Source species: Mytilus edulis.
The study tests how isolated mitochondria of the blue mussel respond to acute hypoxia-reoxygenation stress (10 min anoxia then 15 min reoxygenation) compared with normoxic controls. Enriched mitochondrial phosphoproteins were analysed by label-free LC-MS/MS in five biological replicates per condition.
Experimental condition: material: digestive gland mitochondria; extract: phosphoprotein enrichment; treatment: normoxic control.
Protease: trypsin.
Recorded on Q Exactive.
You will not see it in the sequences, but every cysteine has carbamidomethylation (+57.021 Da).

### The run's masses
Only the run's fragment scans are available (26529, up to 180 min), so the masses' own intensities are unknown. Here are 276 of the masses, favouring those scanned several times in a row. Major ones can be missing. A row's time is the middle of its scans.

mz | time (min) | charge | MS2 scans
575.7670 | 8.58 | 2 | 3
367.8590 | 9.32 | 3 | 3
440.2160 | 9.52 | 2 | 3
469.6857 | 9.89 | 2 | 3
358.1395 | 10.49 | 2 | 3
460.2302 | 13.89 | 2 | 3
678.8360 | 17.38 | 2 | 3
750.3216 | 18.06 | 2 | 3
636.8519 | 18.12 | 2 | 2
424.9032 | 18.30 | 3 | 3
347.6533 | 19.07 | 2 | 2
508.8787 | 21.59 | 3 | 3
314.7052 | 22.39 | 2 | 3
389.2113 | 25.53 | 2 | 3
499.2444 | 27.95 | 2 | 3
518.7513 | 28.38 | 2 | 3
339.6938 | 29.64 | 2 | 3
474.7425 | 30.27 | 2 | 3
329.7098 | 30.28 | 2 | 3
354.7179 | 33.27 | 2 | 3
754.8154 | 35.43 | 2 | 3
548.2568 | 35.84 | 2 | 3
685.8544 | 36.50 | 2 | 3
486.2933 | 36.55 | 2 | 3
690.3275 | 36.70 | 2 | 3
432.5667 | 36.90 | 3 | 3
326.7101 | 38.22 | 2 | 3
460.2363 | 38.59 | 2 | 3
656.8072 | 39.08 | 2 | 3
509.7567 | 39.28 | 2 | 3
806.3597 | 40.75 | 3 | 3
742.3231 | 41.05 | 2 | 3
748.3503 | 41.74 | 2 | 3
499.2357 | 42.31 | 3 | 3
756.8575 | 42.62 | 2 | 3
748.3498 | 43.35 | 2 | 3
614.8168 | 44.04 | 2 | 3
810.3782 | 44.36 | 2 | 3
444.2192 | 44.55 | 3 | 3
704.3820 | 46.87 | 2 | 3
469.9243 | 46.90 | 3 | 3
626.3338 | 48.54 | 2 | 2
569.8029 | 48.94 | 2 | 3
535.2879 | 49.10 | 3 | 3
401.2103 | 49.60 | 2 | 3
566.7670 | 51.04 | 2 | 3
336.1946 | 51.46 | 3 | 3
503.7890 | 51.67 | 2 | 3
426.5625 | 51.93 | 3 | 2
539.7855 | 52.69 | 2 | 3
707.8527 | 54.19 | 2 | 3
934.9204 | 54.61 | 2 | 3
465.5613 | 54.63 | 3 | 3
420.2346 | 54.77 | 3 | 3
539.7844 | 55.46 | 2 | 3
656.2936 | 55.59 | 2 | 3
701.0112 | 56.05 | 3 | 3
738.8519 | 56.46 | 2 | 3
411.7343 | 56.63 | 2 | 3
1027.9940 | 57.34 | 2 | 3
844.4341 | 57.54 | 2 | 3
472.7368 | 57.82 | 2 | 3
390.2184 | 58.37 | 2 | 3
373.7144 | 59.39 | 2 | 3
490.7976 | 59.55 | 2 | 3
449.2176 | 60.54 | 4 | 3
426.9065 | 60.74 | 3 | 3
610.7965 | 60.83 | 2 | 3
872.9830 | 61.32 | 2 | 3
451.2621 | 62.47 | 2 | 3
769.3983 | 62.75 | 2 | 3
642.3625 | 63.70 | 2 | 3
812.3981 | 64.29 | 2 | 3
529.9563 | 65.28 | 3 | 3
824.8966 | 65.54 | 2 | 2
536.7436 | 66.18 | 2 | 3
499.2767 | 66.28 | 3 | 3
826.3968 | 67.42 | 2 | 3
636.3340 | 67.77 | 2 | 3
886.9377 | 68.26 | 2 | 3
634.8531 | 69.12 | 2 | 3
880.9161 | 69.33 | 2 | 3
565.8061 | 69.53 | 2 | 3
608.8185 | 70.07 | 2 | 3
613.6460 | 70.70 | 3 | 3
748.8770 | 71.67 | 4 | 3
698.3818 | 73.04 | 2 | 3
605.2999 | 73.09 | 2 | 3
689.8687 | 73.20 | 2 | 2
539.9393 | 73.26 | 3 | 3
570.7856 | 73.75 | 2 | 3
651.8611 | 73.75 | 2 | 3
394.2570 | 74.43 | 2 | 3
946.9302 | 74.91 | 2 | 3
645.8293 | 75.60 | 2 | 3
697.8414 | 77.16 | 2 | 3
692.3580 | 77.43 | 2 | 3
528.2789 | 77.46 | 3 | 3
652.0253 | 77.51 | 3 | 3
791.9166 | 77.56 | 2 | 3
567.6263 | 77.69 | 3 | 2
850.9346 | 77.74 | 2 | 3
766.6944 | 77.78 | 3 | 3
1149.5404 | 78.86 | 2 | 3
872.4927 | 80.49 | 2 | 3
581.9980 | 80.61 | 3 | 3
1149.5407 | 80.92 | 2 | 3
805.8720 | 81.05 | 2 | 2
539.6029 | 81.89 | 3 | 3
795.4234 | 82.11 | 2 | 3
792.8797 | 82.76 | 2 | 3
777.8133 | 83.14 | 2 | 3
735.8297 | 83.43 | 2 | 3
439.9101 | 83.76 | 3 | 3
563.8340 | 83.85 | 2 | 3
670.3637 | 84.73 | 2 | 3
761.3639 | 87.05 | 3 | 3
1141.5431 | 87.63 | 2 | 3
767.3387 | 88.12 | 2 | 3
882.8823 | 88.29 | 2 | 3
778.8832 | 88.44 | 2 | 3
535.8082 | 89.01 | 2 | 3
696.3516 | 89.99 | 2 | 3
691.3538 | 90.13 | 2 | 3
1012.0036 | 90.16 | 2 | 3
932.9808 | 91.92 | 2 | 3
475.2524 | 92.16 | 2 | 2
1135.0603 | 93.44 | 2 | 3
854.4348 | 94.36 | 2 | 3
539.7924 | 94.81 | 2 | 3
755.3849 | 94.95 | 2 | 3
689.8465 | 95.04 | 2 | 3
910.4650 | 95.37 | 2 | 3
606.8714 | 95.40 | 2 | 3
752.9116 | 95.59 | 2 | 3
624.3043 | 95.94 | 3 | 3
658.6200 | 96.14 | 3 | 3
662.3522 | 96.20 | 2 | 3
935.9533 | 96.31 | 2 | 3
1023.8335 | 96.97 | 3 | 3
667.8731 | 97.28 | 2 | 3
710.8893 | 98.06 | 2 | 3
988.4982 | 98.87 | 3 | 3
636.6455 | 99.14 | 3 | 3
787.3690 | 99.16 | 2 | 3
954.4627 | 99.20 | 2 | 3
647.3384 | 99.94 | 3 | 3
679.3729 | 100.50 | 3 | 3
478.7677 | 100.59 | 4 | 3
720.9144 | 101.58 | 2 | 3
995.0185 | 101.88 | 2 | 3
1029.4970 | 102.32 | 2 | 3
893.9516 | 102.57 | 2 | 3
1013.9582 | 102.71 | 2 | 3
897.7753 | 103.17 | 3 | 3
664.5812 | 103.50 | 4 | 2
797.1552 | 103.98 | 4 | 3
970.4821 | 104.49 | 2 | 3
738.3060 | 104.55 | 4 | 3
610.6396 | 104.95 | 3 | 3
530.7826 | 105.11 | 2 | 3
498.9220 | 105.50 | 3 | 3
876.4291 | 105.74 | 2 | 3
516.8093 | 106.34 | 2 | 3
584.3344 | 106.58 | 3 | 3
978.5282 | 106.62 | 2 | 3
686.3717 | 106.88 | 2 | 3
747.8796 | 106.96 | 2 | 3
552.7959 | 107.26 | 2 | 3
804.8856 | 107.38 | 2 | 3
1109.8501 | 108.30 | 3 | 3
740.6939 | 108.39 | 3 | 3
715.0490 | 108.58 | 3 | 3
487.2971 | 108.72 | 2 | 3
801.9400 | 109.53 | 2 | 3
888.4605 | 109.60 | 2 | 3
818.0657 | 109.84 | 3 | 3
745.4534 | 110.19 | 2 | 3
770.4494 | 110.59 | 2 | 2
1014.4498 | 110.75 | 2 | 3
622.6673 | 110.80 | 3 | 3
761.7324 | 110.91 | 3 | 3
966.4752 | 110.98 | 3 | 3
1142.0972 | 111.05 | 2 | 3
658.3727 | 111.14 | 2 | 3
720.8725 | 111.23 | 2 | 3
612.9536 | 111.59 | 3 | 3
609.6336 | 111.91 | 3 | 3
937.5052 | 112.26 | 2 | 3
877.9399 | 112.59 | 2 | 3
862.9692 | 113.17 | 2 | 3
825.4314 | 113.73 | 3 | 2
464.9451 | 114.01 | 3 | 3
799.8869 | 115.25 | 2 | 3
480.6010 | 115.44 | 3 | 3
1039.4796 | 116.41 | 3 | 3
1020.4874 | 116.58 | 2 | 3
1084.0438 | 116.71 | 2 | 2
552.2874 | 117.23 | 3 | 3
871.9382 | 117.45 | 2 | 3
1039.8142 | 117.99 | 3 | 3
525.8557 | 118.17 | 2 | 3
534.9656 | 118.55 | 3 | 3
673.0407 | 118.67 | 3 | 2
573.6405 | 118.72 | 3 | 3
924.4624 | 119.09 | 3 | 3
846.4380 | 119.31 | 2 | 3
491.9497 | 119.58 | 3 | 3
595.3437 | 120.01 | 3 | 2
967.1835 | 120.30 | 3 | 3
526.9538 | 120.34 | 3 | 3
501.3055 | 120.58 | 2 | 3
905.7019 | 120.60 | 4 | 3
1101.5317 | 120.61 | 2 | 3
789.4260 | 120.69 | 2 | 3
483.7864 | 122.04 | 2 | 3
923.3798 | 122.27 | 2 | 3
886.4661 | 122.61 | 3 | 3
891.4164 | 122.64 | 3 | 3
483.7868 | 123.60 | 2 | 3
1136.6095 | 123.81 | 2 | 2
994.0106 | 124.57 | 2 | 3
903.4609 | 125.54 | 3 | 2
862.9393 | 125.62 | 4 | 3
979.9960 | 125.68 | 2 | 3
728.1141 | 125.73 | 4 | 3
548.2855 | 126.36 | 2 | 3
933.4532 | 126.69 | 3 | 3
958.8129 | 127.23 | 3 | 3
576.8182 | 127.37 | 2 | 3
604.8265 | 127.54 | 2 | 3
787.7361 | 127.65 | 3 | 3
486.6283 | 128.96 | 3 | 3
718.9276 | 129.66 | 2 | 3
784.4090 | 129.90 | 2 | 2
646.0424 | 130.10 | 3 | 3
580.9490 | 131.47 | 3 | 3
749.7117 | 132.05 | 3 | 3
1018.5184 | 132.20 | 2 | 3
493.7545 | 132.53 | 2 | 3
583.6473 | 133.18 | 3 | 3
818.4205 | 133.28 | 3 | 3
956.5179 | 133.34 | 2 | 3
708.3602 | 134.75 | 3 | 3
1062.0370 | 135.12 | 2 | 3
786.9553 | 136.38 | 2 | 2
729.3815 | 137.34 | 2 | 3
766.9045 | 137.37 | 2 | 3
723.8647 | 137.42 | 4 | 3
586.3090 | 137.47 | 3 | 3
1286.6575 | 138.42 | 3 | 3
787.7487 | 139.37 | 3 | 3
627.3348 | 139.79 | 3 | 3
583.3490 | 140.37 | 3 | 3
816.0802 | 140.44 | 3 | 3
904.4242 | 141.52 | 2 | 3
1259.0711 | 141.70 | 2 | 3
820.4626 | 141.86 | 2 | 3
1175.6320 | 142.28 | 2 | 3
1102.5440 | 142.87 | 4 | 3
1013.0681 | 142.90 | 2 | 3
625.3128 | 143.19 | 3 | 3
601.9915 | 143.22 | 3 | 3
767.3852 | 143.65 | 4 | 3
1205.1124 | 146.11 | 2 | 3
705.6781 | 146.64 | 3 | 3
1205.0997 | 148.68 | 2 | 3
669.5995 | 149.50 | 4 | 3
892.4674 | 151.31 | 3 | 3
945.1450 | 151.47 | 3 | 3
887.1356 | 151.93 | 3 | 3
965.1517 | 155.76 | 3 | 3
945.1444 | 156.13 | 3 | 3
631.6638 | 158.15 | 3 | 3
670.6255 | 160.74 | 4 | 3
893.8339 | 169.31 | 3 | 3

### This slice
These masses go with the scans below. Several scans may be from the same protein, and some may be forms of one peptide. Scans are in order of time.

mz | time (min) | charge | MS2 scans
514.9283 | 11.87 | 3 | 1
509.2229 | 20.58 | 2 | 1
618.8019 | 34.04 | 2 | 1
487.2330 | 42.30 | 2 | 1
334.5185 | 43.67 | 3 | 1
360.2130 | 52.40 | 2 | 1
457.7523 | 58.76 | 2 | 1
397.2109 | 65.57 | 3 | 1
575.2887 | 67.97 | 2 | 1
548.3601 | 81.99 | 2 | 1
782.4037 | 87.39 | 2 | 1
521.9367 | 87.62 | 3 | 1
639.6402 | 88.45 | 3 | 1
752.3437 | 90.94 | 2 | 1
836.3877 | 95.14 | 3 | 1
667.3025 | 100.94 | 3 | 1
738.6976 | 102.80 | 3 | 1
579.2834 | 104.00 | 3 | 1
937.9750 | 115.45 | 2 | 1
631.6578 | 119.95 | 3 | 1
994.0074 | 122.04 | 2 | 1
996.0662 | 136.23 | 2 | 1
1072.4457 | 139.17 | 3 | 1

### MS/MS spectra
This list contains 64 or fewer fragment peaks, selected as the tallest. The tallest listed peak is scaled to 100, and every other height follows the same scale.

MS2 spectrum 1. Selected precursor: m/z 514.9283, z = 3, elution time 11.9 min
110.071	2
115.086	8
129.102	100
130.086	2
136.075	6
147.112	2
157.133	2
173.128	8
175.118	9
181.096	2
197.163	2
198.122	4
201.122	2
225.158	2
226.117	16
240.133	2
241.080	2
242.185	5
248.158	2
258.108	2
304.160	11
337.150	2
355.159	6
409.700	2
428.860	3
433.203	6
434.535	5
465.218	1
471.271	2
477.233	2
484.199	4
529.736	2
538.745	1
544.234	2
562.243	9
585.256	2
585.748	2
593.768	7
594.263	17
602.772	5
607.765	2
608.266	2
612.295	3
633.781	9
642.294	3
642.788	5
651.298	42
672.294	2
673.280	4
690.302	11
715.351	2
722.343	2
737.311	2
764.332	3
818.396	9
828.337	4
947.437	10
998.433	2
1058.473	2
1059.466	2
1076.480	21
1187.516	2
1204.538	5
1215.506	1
Explained peaks:
175.118: y1 +R
304.160: y2 +E
433.203: y3 +E
562.243: y4 +E
690.302: y5 +Q
818.396: y6 +K
409.700: y6(2+)
947.437: y7 +E
1076.480: y8 +E
538.745: y8(2+)
1204.538: y9 +Q
602.772: y9(2+)
651.298: y10(2+) +P
434.535: y10(3+)
715.351: y11(2+) +K
477.233: y11(3+)
242.185: b2 +LK
544.234: y4-18
672.294: y5-18
673.280: y5-17
465.218: y7-18(2+)
1058.473: y8-18
529.736: y8-18(2+)
1187.516: y9-17
593.768: y9-18(2+)
594.263: y9-17(2+)
642.294: y10-18(2+)
642.788: y10-17(2+)
225.158: b2-17
198.122: PQ-28 internal
226.117: PQ internal
258.108: QE internal
337.150: PQE-18 internal
355.159: PQE internal
484.199: PQEE internal
612.295: PQEEK internal
Proposed sequence: LKPQEEKQEEER
Match confidence: very high, 99%
Source protein: PSMC1 (MEDL_19007, A0A8S3R9L3)

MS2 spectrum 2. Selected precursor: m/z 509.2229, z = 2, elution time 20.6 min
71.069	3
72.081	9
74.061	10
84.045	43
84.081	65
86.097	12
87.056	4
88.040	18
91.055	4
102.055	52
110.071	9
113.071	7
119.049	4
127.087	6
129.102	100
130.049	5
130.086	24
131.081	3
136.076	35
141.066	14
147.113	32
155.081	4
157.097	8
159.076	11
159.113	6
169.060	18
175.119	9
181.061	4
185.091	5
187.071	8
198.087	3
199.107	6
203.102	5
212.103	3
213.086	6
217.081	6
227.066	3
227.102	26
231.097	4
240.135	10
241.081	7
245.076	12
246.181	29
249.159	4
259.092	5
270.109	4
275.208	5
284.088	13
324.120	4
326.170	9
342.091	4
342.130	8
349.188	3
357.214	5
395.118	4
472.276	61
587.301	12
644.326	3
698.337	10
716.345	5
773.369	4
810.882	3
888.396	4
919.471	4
Explained peaks:
147.113: y1 +K
246.181: y2 +V
472.276: y4 +PE
587.301: y5 +D
716.345: y6 +E
888.396: y8 +GD
187.071: b2 +EG
129.102: y1-18
130.086: y1-17
357.214: y3-18
698.337: y6-18
169.060: b2-18
284.088: b3-18
102.055: a1
159.076: a2
324.120: EDP-18 internal
326.170: PEV internal
342.130: EDP internal
72.081: immonium V
84.045: immonium E-18
84.081: immonium K-17
88.040: immonium D
Proposed sequence: EGDEDPEVK
Match confidence: very high, 99%
Source protein: SLC7A5 (MEDL_9113, A0A8S3QFK6)

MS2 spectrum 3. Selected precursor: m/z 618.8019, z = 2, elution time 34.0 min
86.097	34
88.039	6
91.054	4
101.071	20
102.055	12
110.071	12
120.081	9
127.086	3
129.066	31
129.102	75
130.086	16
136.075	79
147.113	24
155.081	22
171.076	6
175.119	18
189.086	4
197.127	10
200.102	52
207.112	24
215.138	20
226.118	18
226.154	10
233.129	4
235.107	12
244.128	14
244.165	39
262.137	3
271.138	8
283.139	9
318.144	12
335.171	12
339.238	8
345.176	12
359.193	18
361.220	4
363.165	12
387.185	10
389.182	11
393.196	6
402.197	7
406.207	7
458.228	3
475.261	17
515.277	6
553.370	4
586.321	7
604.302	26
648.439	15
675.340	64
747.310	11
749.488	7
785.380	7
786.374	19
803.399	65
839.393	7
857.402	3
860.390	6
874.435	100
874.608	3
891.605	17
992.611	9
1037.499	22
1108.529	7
Explained peaks:
175.119: y1 +R
361.220: y3 +SV
475.261: y4 +N
604.302: y5 +E
675.340: y6 +A
803.399: y7 +Q
874.435: y8 +A
1037.499: y9 +Y
1108.529: y10 +A
129.066: b2 +GA
200.102: b3 +A
363.165: b4 +Y
786.374: y7-17
393.196: y7-18(2+)
857.402: y8-17
101.071: a2
335.171: a4
207.112: AY-28 internal
235.107: AY internal
271.138: AQA internal
102.055: immonium E
136.075: immonium Y
Proposed sequence: GAAYAQAENSVR
Match confidence: very high, 99%
Source protein: 2-hydroxyacyl-CoA lyase 1 (MEDL_29154, A0A8S3S7V4)

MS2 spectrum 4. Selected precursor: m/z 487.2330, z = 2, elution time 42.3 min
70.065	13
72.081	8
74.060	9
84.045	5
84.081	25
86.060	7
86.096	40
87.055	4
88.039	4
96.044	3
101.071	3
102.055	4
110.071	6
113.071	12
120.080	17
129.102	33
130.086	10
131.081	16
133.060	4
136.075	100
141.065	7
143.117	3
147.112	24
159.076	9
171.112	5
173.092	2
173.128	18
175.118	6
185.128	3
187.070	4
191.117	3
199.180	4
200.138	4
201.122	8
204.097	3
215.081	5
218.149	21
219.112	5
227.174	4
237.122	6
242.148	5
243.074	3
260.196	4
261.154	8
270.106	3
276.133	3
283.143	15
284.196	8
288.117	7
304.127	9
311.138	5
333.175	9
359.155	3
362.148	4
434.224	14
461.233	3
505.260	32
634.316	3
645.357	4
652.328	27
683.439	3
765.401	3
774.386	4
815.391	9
Explained peaks:
147.112: y1 +K
218.149: y2 +A
333.175: y3 +D
434.224: y4 +T
505.260: y5 +A
652.328: y6 +F
815.391: y7 +Y
159.076: b2 +GT
129.102: y1-18
130.086: y1-17
200.138: y2-18
201.122: y2-17
634.316: y6-18
141.065: b2-18
304.127: b3-18
131.081: a2
173.092: AT internal
187.070: DA internal
191.117: FA-28 internal
219.112: FA internal
270.106: ATD-18 internal
283.143: YF-28 internal
288.117: ATD internal
311.138: YF internal
359.155: ATDA internal
74.060: immonium T
84.081: immonium K-17
88.039: immonium D
120.080: immonium F
136.075: immonium Y
Proposed sequence: GTYFATDAK
Match confidence: very high, 99%
Source protein: Poly [ADP-ribose] polymerase (MEDL_43402, A0A8S3TGB5)

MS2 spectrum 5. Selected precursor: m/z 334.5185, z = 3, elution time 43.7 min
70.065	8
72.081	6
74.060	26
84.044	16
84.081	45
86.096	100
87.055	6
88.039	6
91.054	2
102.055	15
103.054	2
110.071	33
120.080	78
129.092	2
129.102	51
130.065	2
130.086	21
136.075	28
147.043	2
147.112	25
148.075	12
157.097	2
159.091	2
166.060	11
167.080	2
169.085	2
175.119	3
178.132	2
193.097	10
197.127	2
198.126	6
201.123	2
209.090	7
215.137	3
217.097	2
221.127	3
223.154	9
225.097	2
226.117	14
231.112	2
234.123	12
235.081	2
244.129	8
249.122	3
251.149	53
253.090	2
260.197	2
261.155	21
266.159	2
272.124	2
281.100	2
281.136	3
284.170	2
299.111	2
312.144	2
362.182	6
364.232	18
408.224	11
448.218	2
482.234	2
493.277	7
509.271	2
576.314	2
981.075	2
Explained peaks:
147.112: y1 +K
74.060: y1(2+)
261.155: y2 +N
408.224: y3 +F
509.271: y4 +T
251.149: b2 +IH
364.232: b3 +L
493.277: b4 +E
129.102: y1-18
130.086: y1-17
244.129: y2-17
576.314: b5-18
223.154: a2
221.127: TF-28 internal
231.112: TF-18 internal
249.122: TF internal
84.044: immonium E-18
84.081: immonium K-17
86.096: immonium L/I
87.055: immonium N
102.055: immonium E
110.071: immonium H
120.080: immonium F
Proposed sequence: IHLETFNK
Match confidence: very high, 99%
Source protein: 5-demethoxyubiquinone hydroxylase, mitochondrial (MEDL_43055, A0A8S3T9P7)

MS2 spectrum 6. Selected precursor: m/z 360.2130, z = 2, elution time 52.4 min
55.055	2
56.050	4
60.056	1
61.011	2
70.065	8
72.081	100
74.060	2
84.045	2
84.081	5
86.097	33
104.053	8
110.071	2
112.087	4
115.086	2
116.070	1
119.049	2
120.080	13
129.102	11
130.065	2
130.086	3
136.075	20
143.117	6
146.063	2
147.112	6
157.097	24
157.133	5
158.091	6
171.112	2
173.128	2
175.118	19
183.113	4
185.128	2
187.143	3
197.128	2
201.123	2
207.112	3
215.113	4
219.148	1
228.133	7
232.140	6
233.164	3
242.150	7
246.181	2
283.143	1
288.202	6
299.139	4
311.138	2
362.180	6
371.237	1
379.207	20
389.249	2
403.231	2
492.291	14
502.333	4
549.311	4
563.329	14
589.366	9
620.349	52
Explained peaks:
175.118: y1 +R
232.140: y2 +G
379.207: y3 +F
492.291: y4 +L
563.329: y5 +A
620.349: y6 +G
157.097: b2 +VG
228.133: b3 +A
158.091: y1-17
215.113: y2-17
362.180: y3-17
129.102: a2
157.133: AL-28 internal
185.128: AL internal
242.150: GAL internal
72.081: immonium V
86.097: immonium L/I
112.087: immonium R-17
120.080: immonium F
Proposed sequence: VGALFGR
Match confidence: very high, 99%
Source protein: Poly [ADP-ribose] polymerase (MEDL_43402, A0A8S3TGB5)

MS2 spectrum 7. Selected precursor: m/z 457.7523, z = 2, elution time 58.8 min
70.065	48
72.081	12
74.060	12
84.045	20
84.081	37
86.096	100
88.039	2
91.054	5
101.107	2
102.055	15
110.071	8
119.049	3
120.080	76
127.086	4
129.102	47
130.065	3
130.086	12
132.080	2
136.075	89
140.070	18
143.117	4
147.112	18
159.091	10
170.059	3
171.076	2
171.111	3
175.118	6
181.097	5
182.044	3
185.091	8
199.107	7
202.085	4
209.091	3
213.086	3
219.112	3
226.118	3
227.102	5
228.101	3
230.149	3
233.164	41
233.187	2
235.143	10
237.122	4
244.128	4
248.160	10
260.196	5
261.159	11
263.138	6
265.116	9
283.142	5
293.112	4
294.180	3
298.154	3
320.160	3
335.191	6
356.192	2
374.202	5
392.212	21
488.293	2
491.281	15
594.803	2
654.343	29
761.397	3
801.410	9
Explained peaks:
147.112: y1 +K
248.160: y2 +T
335.191: y3 +S
392.212: y4 +G
491.281: y5 +V
654.343: y6 +Y
801.410: y7 +F
261.159: b2 +LF
129.102: y1-18
130.086: y1-17
230.149: y2-18
374.202: y4-18
233.164: a2
226.118: VGS-18 internal
235.143: YV-28 internal
244.128: VGS internal
263.138: YV internal
320.160: YVG internal
72.081: immonium V
74.060: immonium T
84.081: immonium K-17
86.096: immonium L/I
101.107: immonium K
120.080: immonium F
136.075: immonium Y
Proposed sequence: LFYVGSTK
Match confidence: very high, 99%
Source protein: SLC7A5 (MEDL_9113, A0A8S3QFK6)

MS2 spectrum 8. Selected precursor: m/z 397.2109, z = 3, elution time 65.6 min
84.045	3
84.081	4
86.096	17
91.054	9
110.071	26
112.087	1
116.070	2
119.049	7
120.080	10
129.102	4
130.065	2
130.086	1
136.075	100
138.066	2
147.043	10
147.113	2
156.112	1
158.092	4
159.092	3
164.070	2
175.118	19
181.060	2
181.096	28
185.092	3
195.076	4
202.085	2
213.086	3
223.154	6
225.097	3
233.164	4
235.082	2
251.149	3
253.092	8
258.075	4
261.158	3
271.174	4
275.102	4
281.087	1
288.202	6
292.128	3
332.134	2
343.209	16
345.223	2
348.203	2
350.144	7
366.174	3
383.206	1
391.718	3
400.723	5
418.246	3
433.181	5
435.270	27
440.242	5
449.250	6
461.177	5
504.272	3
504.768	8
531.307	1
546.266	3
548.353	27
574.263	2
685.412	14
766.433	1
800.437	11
Explained peaks: no ion series assigned
Proposed sequence: no reliable match

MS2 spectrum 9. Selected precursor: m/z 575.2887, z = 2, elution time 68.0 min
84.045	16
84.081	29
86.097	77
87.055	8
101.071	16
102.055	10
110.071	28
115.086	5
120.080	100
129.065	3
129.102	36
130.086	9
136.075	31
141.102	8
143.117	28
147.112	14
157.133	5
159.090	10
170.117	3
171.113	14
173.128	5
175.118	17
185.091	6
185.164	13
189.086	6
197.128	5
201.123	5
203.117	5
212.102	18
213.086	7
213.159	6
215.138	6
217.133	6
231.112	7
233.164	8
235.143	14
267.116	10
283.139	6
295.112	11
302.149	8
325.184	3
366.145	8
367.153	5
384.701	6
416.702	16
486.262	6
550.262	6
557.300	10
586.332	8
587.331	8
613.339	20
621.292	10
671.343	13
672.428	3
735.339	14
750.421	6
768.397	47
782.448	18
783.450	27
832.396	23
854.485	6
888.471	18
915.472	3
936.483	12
Explained peaks:
175.118: y1 +R
550.262: y4 +EVM[Oxidation]
621.292: y5 +A
735.339: y6 +N
832.396: y7 +P
416.702: y7(2+)
171.113: b2 +GI
486.262: y4-64
557.300: y5-64
302.149: y5-18(2+)
671.343: y6-64
768.397: y7-64
384.701: y7-64(2+)
143.117: a2
283.139: PNA internal
84.045: immonium E-18
86.097: immonium L/I
87.055: immonium N
102.055: immonium E
120.080: immonium F
Proposed sequence: GIFPNAEVM[Oxidation]R
Match confidence: very high, 99%
Source protein: Poly [ADP-ribose] polymerase (MEDL_43402, A0A8S3TGB5)

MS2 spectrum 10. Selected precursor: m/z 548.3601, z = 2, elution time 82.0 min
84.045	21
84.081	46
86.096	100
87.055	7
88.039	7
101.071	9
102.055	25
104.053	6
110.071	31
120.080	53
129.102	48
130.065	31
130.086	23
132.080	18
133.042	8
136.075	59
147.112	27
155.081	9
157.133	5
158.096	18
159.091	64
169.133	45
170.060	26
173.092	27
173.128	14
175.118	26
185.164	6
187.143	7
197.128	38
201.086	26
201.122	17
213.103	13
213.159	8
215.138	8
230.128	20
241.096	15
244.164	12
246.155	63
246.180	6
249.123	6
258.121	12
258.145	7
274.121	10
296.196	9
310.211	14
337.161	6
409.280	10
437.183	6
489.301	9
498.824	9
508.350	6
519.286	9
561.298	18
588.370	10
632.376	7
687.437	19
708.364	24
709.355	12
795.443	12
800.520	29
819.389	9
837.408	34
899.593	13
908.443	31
Explained peaks:
147.112: y1 +K
489.301: y4 +TLQ
588.370: y5 +V
687.437: y6 +V
800.520: y7 +L
899.593: y8 +V
498.824: y9(2+) +P
197.128: b2 +VP
296.196: b3 +V
409.280: b4 +L
508.350: b5 +V
129.102: y1-18
130.086: y1-17
258.145: y2-17
169.133: a2
310.211: PVL internal
84.045: immonium Q-17
84.081: immonium K-17
86.096: immonium L/I
101.071: immonium Q
Proposed sequence: VPVLVVTLQK
Match confidence: very high, 99%
Source protein: UspA domain-containing protein (MEDL_51262, A0A8S3TZ08)

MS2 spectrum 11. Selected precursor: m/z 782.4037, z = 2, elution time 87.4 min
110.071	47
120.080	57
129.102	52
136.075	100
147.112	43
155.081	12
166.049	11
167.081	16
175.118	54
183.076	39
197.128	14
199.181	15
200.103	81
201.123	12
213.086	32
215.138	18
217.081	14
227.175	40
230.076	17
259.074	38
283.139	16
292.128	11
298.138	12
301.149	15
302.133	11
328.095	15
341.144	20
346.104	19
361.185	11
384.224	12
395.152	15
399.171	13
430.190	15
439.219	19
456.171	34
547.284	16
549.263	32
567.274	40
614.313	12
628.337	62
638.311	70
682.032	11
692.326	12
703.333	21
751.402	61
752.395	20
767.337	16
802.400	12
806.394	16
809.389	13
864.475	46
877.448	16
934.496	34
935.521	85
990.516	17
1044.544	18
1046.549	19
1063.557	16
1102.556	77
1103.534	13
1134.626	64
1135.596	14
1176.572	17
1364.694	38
Explained peaks:
147.112: y1 +K
439.219: y3 +YE
567.274: y4 +Q
638.311: y5 +A
751.402: y6 +I
864.475: y7 +I
935.521: y8 +A
1063.557: y9 +Q
1134.626: y10 +A
1364.694: y12 +TE
200.103: b2 +AQ
301.149: b3 +T
430.190: b4 +E
129.102: y1-18
549.263: y4-18
1046.549: y9-17
183.076: b2-17
283.139: b3-18
199.181: II-28 internal
227.175: II internal
292.128: QY internal
302.133: TEA internal
384.224: AQAI internal
136.075: immonium Y
Proposed sequence: AQTEAQAIIAQYEK
Match confidence: very high, 99%
Source protein: Band 7 domain-containing protein (MEDL_65085, A0A8S3V649)

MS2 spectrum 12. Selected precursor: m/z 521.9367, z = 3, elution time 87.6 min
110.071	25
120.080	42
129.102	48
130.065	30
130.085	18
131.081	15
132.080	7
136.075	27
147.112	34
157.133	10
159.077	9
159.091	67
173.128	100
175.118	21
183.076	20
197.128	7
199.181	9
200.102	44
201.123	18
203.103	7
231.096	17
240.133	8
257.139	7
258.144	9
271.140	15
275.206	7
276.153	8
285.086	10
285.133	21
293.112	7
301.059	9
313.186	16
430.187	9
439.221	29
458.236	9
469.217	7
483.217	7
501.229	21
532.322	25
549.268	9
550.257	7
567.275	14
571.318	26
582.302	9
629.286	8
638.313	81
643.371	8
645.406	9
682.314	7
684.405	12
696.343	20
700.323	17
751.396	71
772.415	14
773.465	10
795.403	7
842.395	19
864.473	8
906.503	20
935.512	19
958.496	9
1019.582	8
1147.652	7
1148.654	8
The same neutral mass as scan 11, in a different charge state and at about the same time. Recurring here: scan 11's b4, y1, y3, y4, y5, y6, y7 and y8.
Explained peaks:
147.112: y1 +K
276.153: y2 +E
439.221: y3 +Y
567.275: y4 +Q
638.313: y5 +A
751.396: y6 +I
864.473: y7 +I
935.512: y8 +A
200.102: b2 +AQ
430.187: b4 +TE
501.229: b5 +A
629.286: b6 +Q
700.323: b7 +A
129.102: y1-18
130.085: y1-17
258.144: y2-18
549.268: y4-18
550.257: y4-17
183.076: b2-17
483.217: b5-18
682.314: b7-18
795.403: b8-18
313.186: QAI internal
136.075: immonium Y
Proposed sequence: AQTEAQAIIAQYEK
Match confidence: very high, 99%
Source protein: Band 7 domain-containing protein (MEDL_65085, A0A8S3V649)
Likely interfering peptide: GNVQLPFIR, charge 2, m/z 522.30; its peaks: y1 175.118, b3 271.140, y4 532.322, y5 645.406, y6 773.465

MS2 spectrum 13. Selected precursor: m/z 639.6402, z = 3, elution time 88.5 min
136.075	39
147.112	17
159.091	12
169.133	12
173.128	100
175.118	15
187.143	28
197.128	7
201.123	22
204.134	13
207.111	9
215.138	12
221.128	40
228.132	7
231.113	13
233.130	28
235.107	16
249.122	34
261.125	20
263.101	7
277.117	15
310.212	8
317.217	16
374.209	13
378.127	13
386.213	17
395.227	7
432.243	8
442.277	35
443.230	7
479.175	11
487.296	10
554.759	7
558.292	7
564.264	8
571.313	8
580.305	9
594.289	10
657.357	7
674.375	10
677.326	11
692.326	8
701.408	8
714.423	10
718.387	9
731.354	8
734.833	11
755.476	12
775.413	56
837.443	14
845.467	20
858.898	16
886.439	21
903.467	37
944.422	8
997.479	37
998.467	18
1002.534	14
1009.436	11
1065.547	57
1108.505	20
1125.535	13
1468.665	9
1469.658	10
Explained peaks:
147.112: y1 +K
317.217: y3 +GI
432.243: y4 +D
674.375: y6 +NK
837.443: y7 +Y
997.479: y8 +C
1125.535: y9 +Q
677.326: y11(2+) +DL
1468.665: y12 +D
734.833: y12(2+)
858.898: y14(2+) +TF
201.123: b2 +SI
564.264: b5 +TFD
657.357: y6-17
1108.505: y9-17
554.759: y9-17(2+)
173.128: a2
378.127: FDD internal
479.175: TFDD internal
136.075: immonium Y
1469.658: y12+i
Proposed sequence: SITFDDLQCYNKDGIK
Match confidence: very high, 99%
Source protein: Band 7 domain-containing protein (MEDL_65085, A0A8S3V649)
Likely interfering peptide: TLGYMNIALQR, charge 2, m/z 640.34; its peaks: y1 175.118, b2 215.138, y4 487.296, y6 714.423, y7 845.467, y9 1065.547

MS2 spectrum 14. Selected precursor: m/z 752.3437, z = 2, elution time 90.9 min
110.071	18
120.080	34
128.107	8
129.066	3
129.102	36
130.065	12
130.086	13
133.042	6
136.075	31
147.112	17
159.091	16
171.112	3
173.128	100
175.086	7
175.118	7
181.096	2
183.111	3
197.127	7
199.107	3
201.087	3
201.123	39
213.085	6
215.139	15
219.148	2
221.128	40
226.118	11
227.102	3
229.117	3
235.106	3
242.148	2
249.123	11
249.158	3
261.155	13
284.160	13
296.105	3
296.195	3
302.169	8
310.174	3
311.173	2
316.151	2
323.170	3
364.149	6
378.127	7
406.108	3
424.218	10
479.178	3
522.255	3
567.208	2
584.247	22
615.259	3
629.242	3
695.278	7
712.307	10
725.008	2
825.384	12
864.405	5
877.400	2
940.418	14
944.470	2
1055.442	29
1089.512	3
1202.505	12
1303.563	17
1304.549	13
Compared with scan 13, this peptide measures about 413.23 Da lighter. Recurring here: that scan's b2 and y1. Moved by the same mass: that scan's y6 to 261.155 (y2 here), y7 to 424.218 (y3 here), y8 to 584.247 (y4 here), y9 to 712.307 (y5 here), y12 to 1055.442 (y8 here).
Explained peaks:
147.112: y1 +K
261.155: y2 +N
424.218: y3 +Y
584.247: y4 +C
712.307: y5 +Q
825.384: y6 +L
940.418: y7 +D
1055.442: y8 +D
1202.505: y9 +F
1303.563: y10 +T
201.123: b2 +SI
302.169: b3 +T
129.102: y1-18
130.086: y1-17
695.278: y5-17
183.111: b2-18
284.160: b3-18
173.128: a2
197.127: IT-18 internal
215.139: IT internal
221.128: TF-28 internal
229.117: DL internal
242.148: LQ internal
249.123: TF internal
364.149: TFD internal
378.127: FDD internal
479.178: TFDD internal
120.080: immonium F
133.042: immonium C(cam)
136.075: immonium Y
Proposed sequence: SITFDDLQCYNK
Match confidence: very high, 99%
Source protein: Band 7 domain-containing protein (MEDL_65085, A0A8S3V649)

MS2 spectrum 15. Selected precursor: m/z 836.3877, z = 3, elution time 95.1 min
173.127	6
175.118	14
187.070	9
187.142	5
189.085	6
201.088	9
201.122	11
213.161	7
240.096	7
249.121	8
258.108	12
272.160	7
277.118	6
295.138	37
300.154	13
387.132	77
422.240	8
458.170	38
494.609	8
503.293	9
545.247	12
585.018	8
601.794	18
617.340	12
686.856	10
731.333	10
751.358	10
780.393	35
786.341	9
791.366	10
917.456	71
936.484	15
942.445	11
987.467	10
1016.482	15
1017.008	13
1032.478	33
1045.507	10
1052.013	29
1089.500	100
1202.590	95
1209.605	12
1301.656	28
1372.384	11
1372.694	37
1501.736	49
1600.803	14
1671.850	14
Explained peaks:
175.118: y1 +R
503.293: y4 +SQI
617.340: y5 +N
780.393: y6 +Y
917.456: y7 +H
1032.478: y8 +D
1089.500: y9 +G
545.247: y9(2+)
1202.590: y10 +I
601.794: y10(2+)
1301.656: y11 +V
1372.694: y12 +A
686.856: y12(2+)
1501.736: y13 +E
1600.803: y14 +V
1671.850: y15 +A
936.484: y17(2+) +TV
1016.482: y18(2+) +C
1052.013: y19(2+) +A
187.070: b2 +EG
258.108: b3 +A
240.096: b3-18
387.132: b4-18
458.170: b5-18
173.127: TV-28 internal
201.088: EA internal
201.122: TV internal
213.161: VI internal
272.160: TVA internal
300.154: AVE internal
Proposed sequence: EGAM[Oxidation]ACTVAVEAVIGDHYNSQIR
Match confidence: high, 90%
Source protein: 5-demethoxyubiquinone hydroxylase, mitochondrial (MEDL_43055, A0A8S3T9P7)

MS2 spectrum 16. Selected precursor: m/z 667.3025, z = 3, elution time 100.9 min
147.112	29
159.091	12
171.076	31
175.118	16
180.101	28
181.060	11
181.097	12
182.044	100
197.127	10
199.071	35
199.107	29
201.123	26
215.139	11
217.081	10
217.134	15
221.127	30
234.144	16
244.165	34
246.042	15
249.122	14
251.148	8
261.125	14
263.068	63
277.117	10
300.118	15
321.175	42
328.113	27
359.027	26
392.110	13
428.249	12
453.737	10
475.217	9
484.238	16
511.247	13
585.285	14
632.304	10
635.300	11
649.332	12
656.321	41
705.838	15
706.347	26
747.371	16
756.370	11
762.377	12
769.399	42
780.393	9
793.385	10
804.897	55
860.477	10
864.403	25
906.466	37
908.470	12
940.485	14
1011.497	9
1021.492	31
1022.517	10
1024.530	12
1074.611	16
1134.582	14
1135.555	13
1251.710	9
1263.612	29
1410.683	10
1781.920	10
Explained peaks:
147.112: y1 +K
234.144: y2 +S
321.175: y3 +S
484.238: y4 +Y
585.285: y5 +T
656.321: y6 +A
769.399: y7 +L
906.466: y8 +H
453.737: y8(2+)
1021.492: y9 +D
511.247: y9(2+)
1134.582: y10 +L
1263.612: y11 +E
632.304: y11(2+)
1410.683: y12 +F
705.838: y12(2+)
756.370: y13(2+) +T
804.897: y14(2+) +P
263.068: b2 +DM[Oxidation]
392.110: b3 +E
747.371: y13-18(2+)
199.071: b2-64
328.113: b3-64
181.097: PT-18 internal
199.107: PT internal
221.127: TF-28 internal
249.122: TF internal
251.148: HL internal
277.117: FE internal
475.217: EPTF internal
Proposed sequence: DM[Oxidation]EPTFELDHLATYSSK
Match confidence: very high, 99%
Source protein: EPS8 (MEDL_2299, A0A8S3PRT9)

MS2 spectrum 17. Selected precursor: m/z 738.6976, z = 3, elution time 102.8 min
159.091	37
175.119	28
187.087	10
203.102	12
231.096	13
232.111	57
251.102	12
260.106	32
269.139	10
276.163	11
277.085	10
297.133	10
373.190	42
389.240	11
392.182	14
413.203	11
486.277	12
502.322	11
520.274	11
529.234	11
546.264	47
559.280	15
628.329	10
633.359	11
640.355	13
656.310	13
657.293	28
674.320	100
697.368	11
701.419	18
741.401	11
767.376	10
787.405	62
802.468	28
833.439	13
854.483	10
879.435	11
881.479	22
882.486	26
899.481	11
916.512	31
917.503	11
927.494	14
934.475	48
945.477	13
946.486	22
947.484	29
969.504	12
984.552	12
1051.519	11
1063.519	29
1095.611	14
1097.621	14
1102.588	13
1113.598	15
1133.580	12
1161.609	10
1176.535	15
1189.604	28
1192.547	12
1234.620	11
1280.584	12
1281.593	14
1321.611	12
Explained peaks:
175.119: y1 +R
546.264: y4 +NQE
674.320: y5 +Q
787.405: y6 +I
934.475: y7 +F
1063.519: y8 +E
1192.547: y9 +E
1321.611: y10 +E
520.274: b4
633.359: b5 +L
529.234: y4-17
656.310: y5-18
657.293: y5-17
392.182: DYL internal
Proposed sequence: IKDYLLM[Oxidation]EEEFIQNQER
Match confidence: very high, 99%
Source protein: PSMC1 (MEDL_19007, A0A8S3R9L3)

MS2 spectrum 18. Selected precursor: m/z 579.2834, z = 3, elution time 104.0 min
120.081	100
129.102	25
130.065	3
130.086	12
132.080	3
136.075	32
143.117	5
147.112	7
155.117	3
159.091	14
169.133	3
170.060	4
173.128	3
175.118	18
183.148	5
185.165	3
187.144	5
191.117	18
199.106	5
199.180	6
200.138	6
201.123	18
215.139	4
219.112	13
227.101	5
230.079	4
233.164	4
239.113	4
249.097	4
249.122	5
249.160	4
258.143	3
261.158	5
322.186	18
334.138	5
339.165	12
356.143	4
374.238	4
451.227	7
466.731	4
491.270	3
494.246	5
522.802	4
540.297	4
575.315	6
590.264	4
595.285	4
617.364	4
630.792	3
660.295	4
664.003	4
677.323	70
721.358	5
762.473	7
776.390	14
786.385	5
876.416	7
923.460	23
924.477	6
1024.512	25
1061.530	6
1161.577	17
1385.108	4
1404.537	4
Explained peaks:
175.118: y1 +R
322.186: y2 +F
451.227: y3 +E
677.323: y5 +PE
339.165: y5(2+)
776.390: y6 +V
923.460: y7 +F
1024.512: y8 +T
219.112: b2 +FA
334.138: b3 +D
660.295: y5-17
191.117: a2
199.106: PE-28 internal
227.101: PE internal
239.113: HT internal
249.122: TF internal
356.143: PEE internal
120.081: immonium F
Proposed sequence: FADLQHTFVPEEFR
Match confidence: very high, 99%
Source protein: Protein NATD1 (MEDL_37163, A0A8S3SWA7)

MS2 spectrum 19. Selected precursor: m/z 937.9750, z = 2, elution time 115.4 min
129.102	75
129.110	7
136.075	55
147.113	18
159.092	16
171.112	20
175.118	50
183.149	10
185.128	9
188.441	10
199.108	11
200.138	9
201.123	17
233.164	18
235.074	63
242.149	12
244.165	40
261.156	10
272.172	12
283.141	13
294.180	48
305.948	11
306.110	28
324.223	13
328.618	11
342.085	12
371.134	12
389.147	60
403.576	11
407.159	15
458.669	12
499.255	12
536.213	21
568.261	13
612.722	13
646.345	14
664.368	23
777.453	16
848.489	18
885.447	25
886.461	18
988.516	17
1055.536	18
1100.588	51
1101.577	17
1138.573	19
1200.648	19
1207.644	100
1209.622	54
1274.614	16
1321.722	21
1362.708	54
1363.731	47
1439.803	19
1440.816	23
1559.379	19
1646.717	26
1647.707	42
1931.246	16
Explained peaks: no ion series assigned
Proposed sequence: no reliable match
Several fragments fit a peptide of similar m/z: M[Oxidation]SATFIGNSTAIQELFK, charge 2, m/z 937.47; its peaks: y1 147.113, b2 235.074, y2 294.180, b3 306.110, b4 407.159, y5 664.368, y6 777.453, y7 848.489

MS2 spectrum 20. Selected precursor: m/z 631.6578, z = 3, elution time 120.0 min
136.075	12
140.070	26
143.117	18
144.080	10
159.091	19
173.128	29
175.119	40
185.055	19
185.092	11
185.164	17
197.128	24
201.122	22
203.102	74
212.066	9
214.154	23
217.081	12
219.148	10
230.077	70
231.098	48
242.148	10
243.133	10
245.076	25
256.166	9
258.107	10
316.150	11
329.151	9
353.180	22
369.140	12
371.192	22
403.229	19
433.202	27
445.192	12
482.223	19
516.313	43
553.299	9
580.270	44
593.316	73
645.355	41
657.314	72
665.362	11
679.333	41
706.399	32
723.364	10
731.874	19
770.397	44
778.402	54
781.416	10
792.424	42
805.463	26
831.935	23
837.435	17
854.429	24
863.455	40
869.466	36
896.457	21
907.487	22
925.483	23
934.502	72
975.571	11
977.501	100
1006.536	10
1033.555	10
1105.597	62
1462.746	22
Explained peaks:
175.119: y1 +R
403.229: y3 +VE
516.313: y4 +L
645.355: y5 +E
792.424: y6 +F
863.455: y7 +A
977.501: y8 +N
1105.597: y9 +K
553.299: y9(2+)
1462.746: y12 +DEL
731.874: y12(2+)
781.416: y13(2+) +V
831.935: y14(2+) +T
896.457: y15(2+) +E
231.098: b2 +TE
665.362: y11-18(2+)
723.364: y12-17(2+)
203.102: a2
316.150: TVD internal
445.192: ETVD internal
Proposed sequence: TETVDELKNAFELVER
Match confidence: very high, 99%
Source protein: non-specific serine/threonine protein kinase (MEDL_63589, A0A8S3VAQ7)

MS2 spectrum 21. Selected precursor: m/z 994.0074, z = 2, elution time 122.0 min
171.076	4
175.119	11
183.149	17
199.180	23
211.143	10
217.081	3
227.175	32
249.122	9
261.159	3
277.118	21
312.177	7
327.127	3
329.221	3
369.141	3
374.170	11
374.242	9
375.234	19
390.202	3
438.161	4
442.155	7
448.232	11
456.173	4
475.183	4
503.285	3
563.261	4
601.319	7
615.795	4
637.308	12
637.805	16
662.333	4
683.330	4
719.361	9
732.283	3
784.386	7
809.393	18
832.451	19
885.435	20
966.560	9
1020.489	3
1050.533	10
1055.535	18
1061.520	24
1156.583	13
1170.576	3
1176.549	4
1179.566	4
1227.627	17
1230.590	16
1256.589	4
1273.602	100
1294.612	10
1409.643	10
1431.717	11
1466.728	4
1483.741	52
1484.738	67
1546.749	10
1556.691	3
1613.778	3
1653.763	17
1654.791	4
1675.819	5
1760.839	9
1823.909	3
Explained peaks: no ion series assigned
Proposed sequence: no reliable match

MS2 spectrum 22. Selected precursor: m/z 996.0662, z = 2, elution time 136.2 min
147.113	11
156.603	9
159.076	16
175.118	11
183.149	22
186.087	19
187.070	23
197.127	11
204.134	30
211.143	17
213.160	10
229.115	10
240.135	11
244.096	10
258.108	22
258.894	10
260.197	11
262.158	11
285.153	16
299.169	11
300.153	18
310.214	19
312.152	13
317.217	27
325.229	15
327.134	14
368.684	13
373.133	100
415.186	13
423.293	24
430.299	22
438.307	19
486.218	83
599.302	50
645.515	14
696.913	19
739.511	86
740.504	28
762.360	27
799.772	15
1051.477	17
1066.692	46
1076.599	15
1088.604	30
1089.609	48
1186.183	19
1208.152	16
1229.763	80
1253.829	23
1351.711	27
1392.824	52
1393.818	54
Explained peaks:
147.113: y1 +K
204.134: y2 +G
317.217: y3 +I
430.299: y4 +I
739.511: y7 +PLV
1066.692: y10 +AQK
1229.763: y11 +Y
1392.824: y12 +Y
696.913: y12(2+)
187.070: b2 +DA
258.108: b3 +A
373.133: b4 +D
486.218: b5 +L
599.302: b6 +L
762.360: b7 +Y
159.076: a2
183.149: PL-28 internal
211.143: PL internal
213.160: LV internal
300.153: ADL internal
310.214: PLV internal
327.134: YY internal
423.293: PLVI internal
438.307: KPLV internal
1393.818: y12+i
Proposed sequence: DAADLLYYAQKPLVIIGK
Match confidence: very high, 99%
Source protein: 2-hydroxyacyl-CoA lyase 1 (MEDL_29154, A0A8S3S7V4)

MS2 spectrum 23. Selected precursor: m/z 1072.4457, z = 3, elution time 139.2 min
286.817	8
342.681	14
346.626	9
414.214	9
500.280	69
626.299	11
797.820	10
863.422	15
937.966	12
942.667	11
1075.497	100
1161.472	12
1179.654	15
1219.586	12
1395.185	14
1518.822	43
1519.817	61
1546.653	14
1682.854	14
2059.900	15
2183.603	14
Explained peaks: no ion series assigned
Proposed sequence: no confident match

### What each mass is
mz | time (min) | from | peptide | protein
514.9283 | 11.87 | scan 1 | LKPQEEKQEEER | PSMC1 (A0A8S3R9L3)
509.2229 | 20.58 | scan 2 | EGDEDPEVK | SLC7A5 (A0A8S3QFK6)
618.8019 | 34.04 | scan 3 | GAAYAQAENSVR | 2-hydroxyacyl-CoA lyase 1 (A0A8S3S7V4)
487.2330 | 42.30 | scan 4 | GTYFATDAK | Poly [ADP-ribose] polymerase (A0A8S3TGB5)
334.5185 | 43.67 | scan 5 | IHLETFNK | 5-demethoxyubiquinone hydroxylase, mitochondrial (A0A8S3T9P7)
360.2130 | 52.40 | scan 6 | VGALFGR | Poly [ADP-ribose] polymerase (A0A8S3TGB5)
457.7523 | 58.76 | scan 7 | LFYVGSTK | SLC7A5 (A0A8S3QFK6)
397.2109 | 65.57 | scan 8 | no label | -
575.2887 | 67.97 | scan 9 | GIFPNAEVM[Oxidation]R | Poly [ADP-ribose] polymerase (A0A8S3TGB5)
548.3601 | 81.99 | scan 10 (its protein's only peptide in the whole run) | VPVLVVTLQK | UspA domain-containing protein (A0A8S3TZ08) (rests on one peptide)
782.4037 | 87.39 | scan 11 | AQTEAQAIIAQYEK | Band 7 domain-containing protein (A0A8S3V649)
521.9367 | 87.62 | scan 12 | AQTEAQAIIAQYEK | Band 7 domain-containing protein (A0A8S3V649)
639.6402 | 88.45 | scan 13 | SITFDDLQCYNKDGIK | Band 7 domain-containing protein (A0A8S3V649)
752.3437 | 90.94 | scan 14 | SITFDDLQCYNK | Band 7 domain-containing protein (A0A8S3V649)
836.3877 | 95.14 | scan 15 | EGAM[Oxidation]ACTVAVEAVIGDHYNSQIR | 5-demethoxyubiquinone hydroxylase, mitochondrial (A0A8S3T9P7)
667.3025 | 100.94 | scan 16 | DM[Oxidation]EPTFELDHLATYSSK | EPS8 (A0A8S3PRT9)
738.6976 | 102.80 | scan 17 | IKDYLLM[Oxidation]EEEFIQNQER | PSMC1 (A0A8S3R9L3)
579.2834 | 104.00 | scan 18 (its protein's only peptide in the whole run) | FADLQHTFVPEEFR | Protein NATD1 (A0A8S3SWA7) (rests on one peptide)
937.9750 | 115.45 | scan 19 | no label | -
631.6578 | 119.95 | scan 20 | TETVDELKNAFELVER | non-specific serine/threonine protein kinase (A0A8S3VAQ7)
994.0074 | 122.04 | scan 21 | no label | -
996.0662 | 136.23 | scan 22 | DAADLLYYAQKPLVIIGK | 2-hydroxyacyl-CoA lyase 1 (A0A8S3S7V4)
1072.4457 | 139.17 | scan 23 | no label | -

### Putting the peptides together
- Scans 1 and 17: 2 peptides of PSMC1 (MEDL_19007, A0A8S3R9L3). These scans cover residues 129-157 of its 501 residues.
- Scans 2 and 7: 2 peptides of SLC7A5 (MEDL_9113, A0A8S3QFK6). These scans cover residues 10-18 and 796-803 of its 933 residues.
- Scans 3 and 22: 2 peptides of 2-hydroxyacyl-CoA lyase 1 (MEDL_29154, A0A8S3S7V4). These scans cover residues 199-228 of its 573 residues.
- Scans 4, 6 and 9: 3 peptides of Poly [ADP-ribose] polymerase (MEDL_43402, A0A8S3TGB5). These scans cover residues 173-182 and 1652-1667 of its 1746 residues.
- Scans 5 and 15: 2 peptides of 5-demethoxyubiquinone hydroxylase, mitochondrial (MEDL_43055, A0A8S3T9P7). These scans cover residues 54-61 and 94-116 of its 179 residues.
- Scans 11, 12, 13 and 14: 3 peptides of Band 7 domain-containing protein (MEDL_65085, A0A8S3V649). These scans cover residues 80-95 and 245-258 of its 308 residues.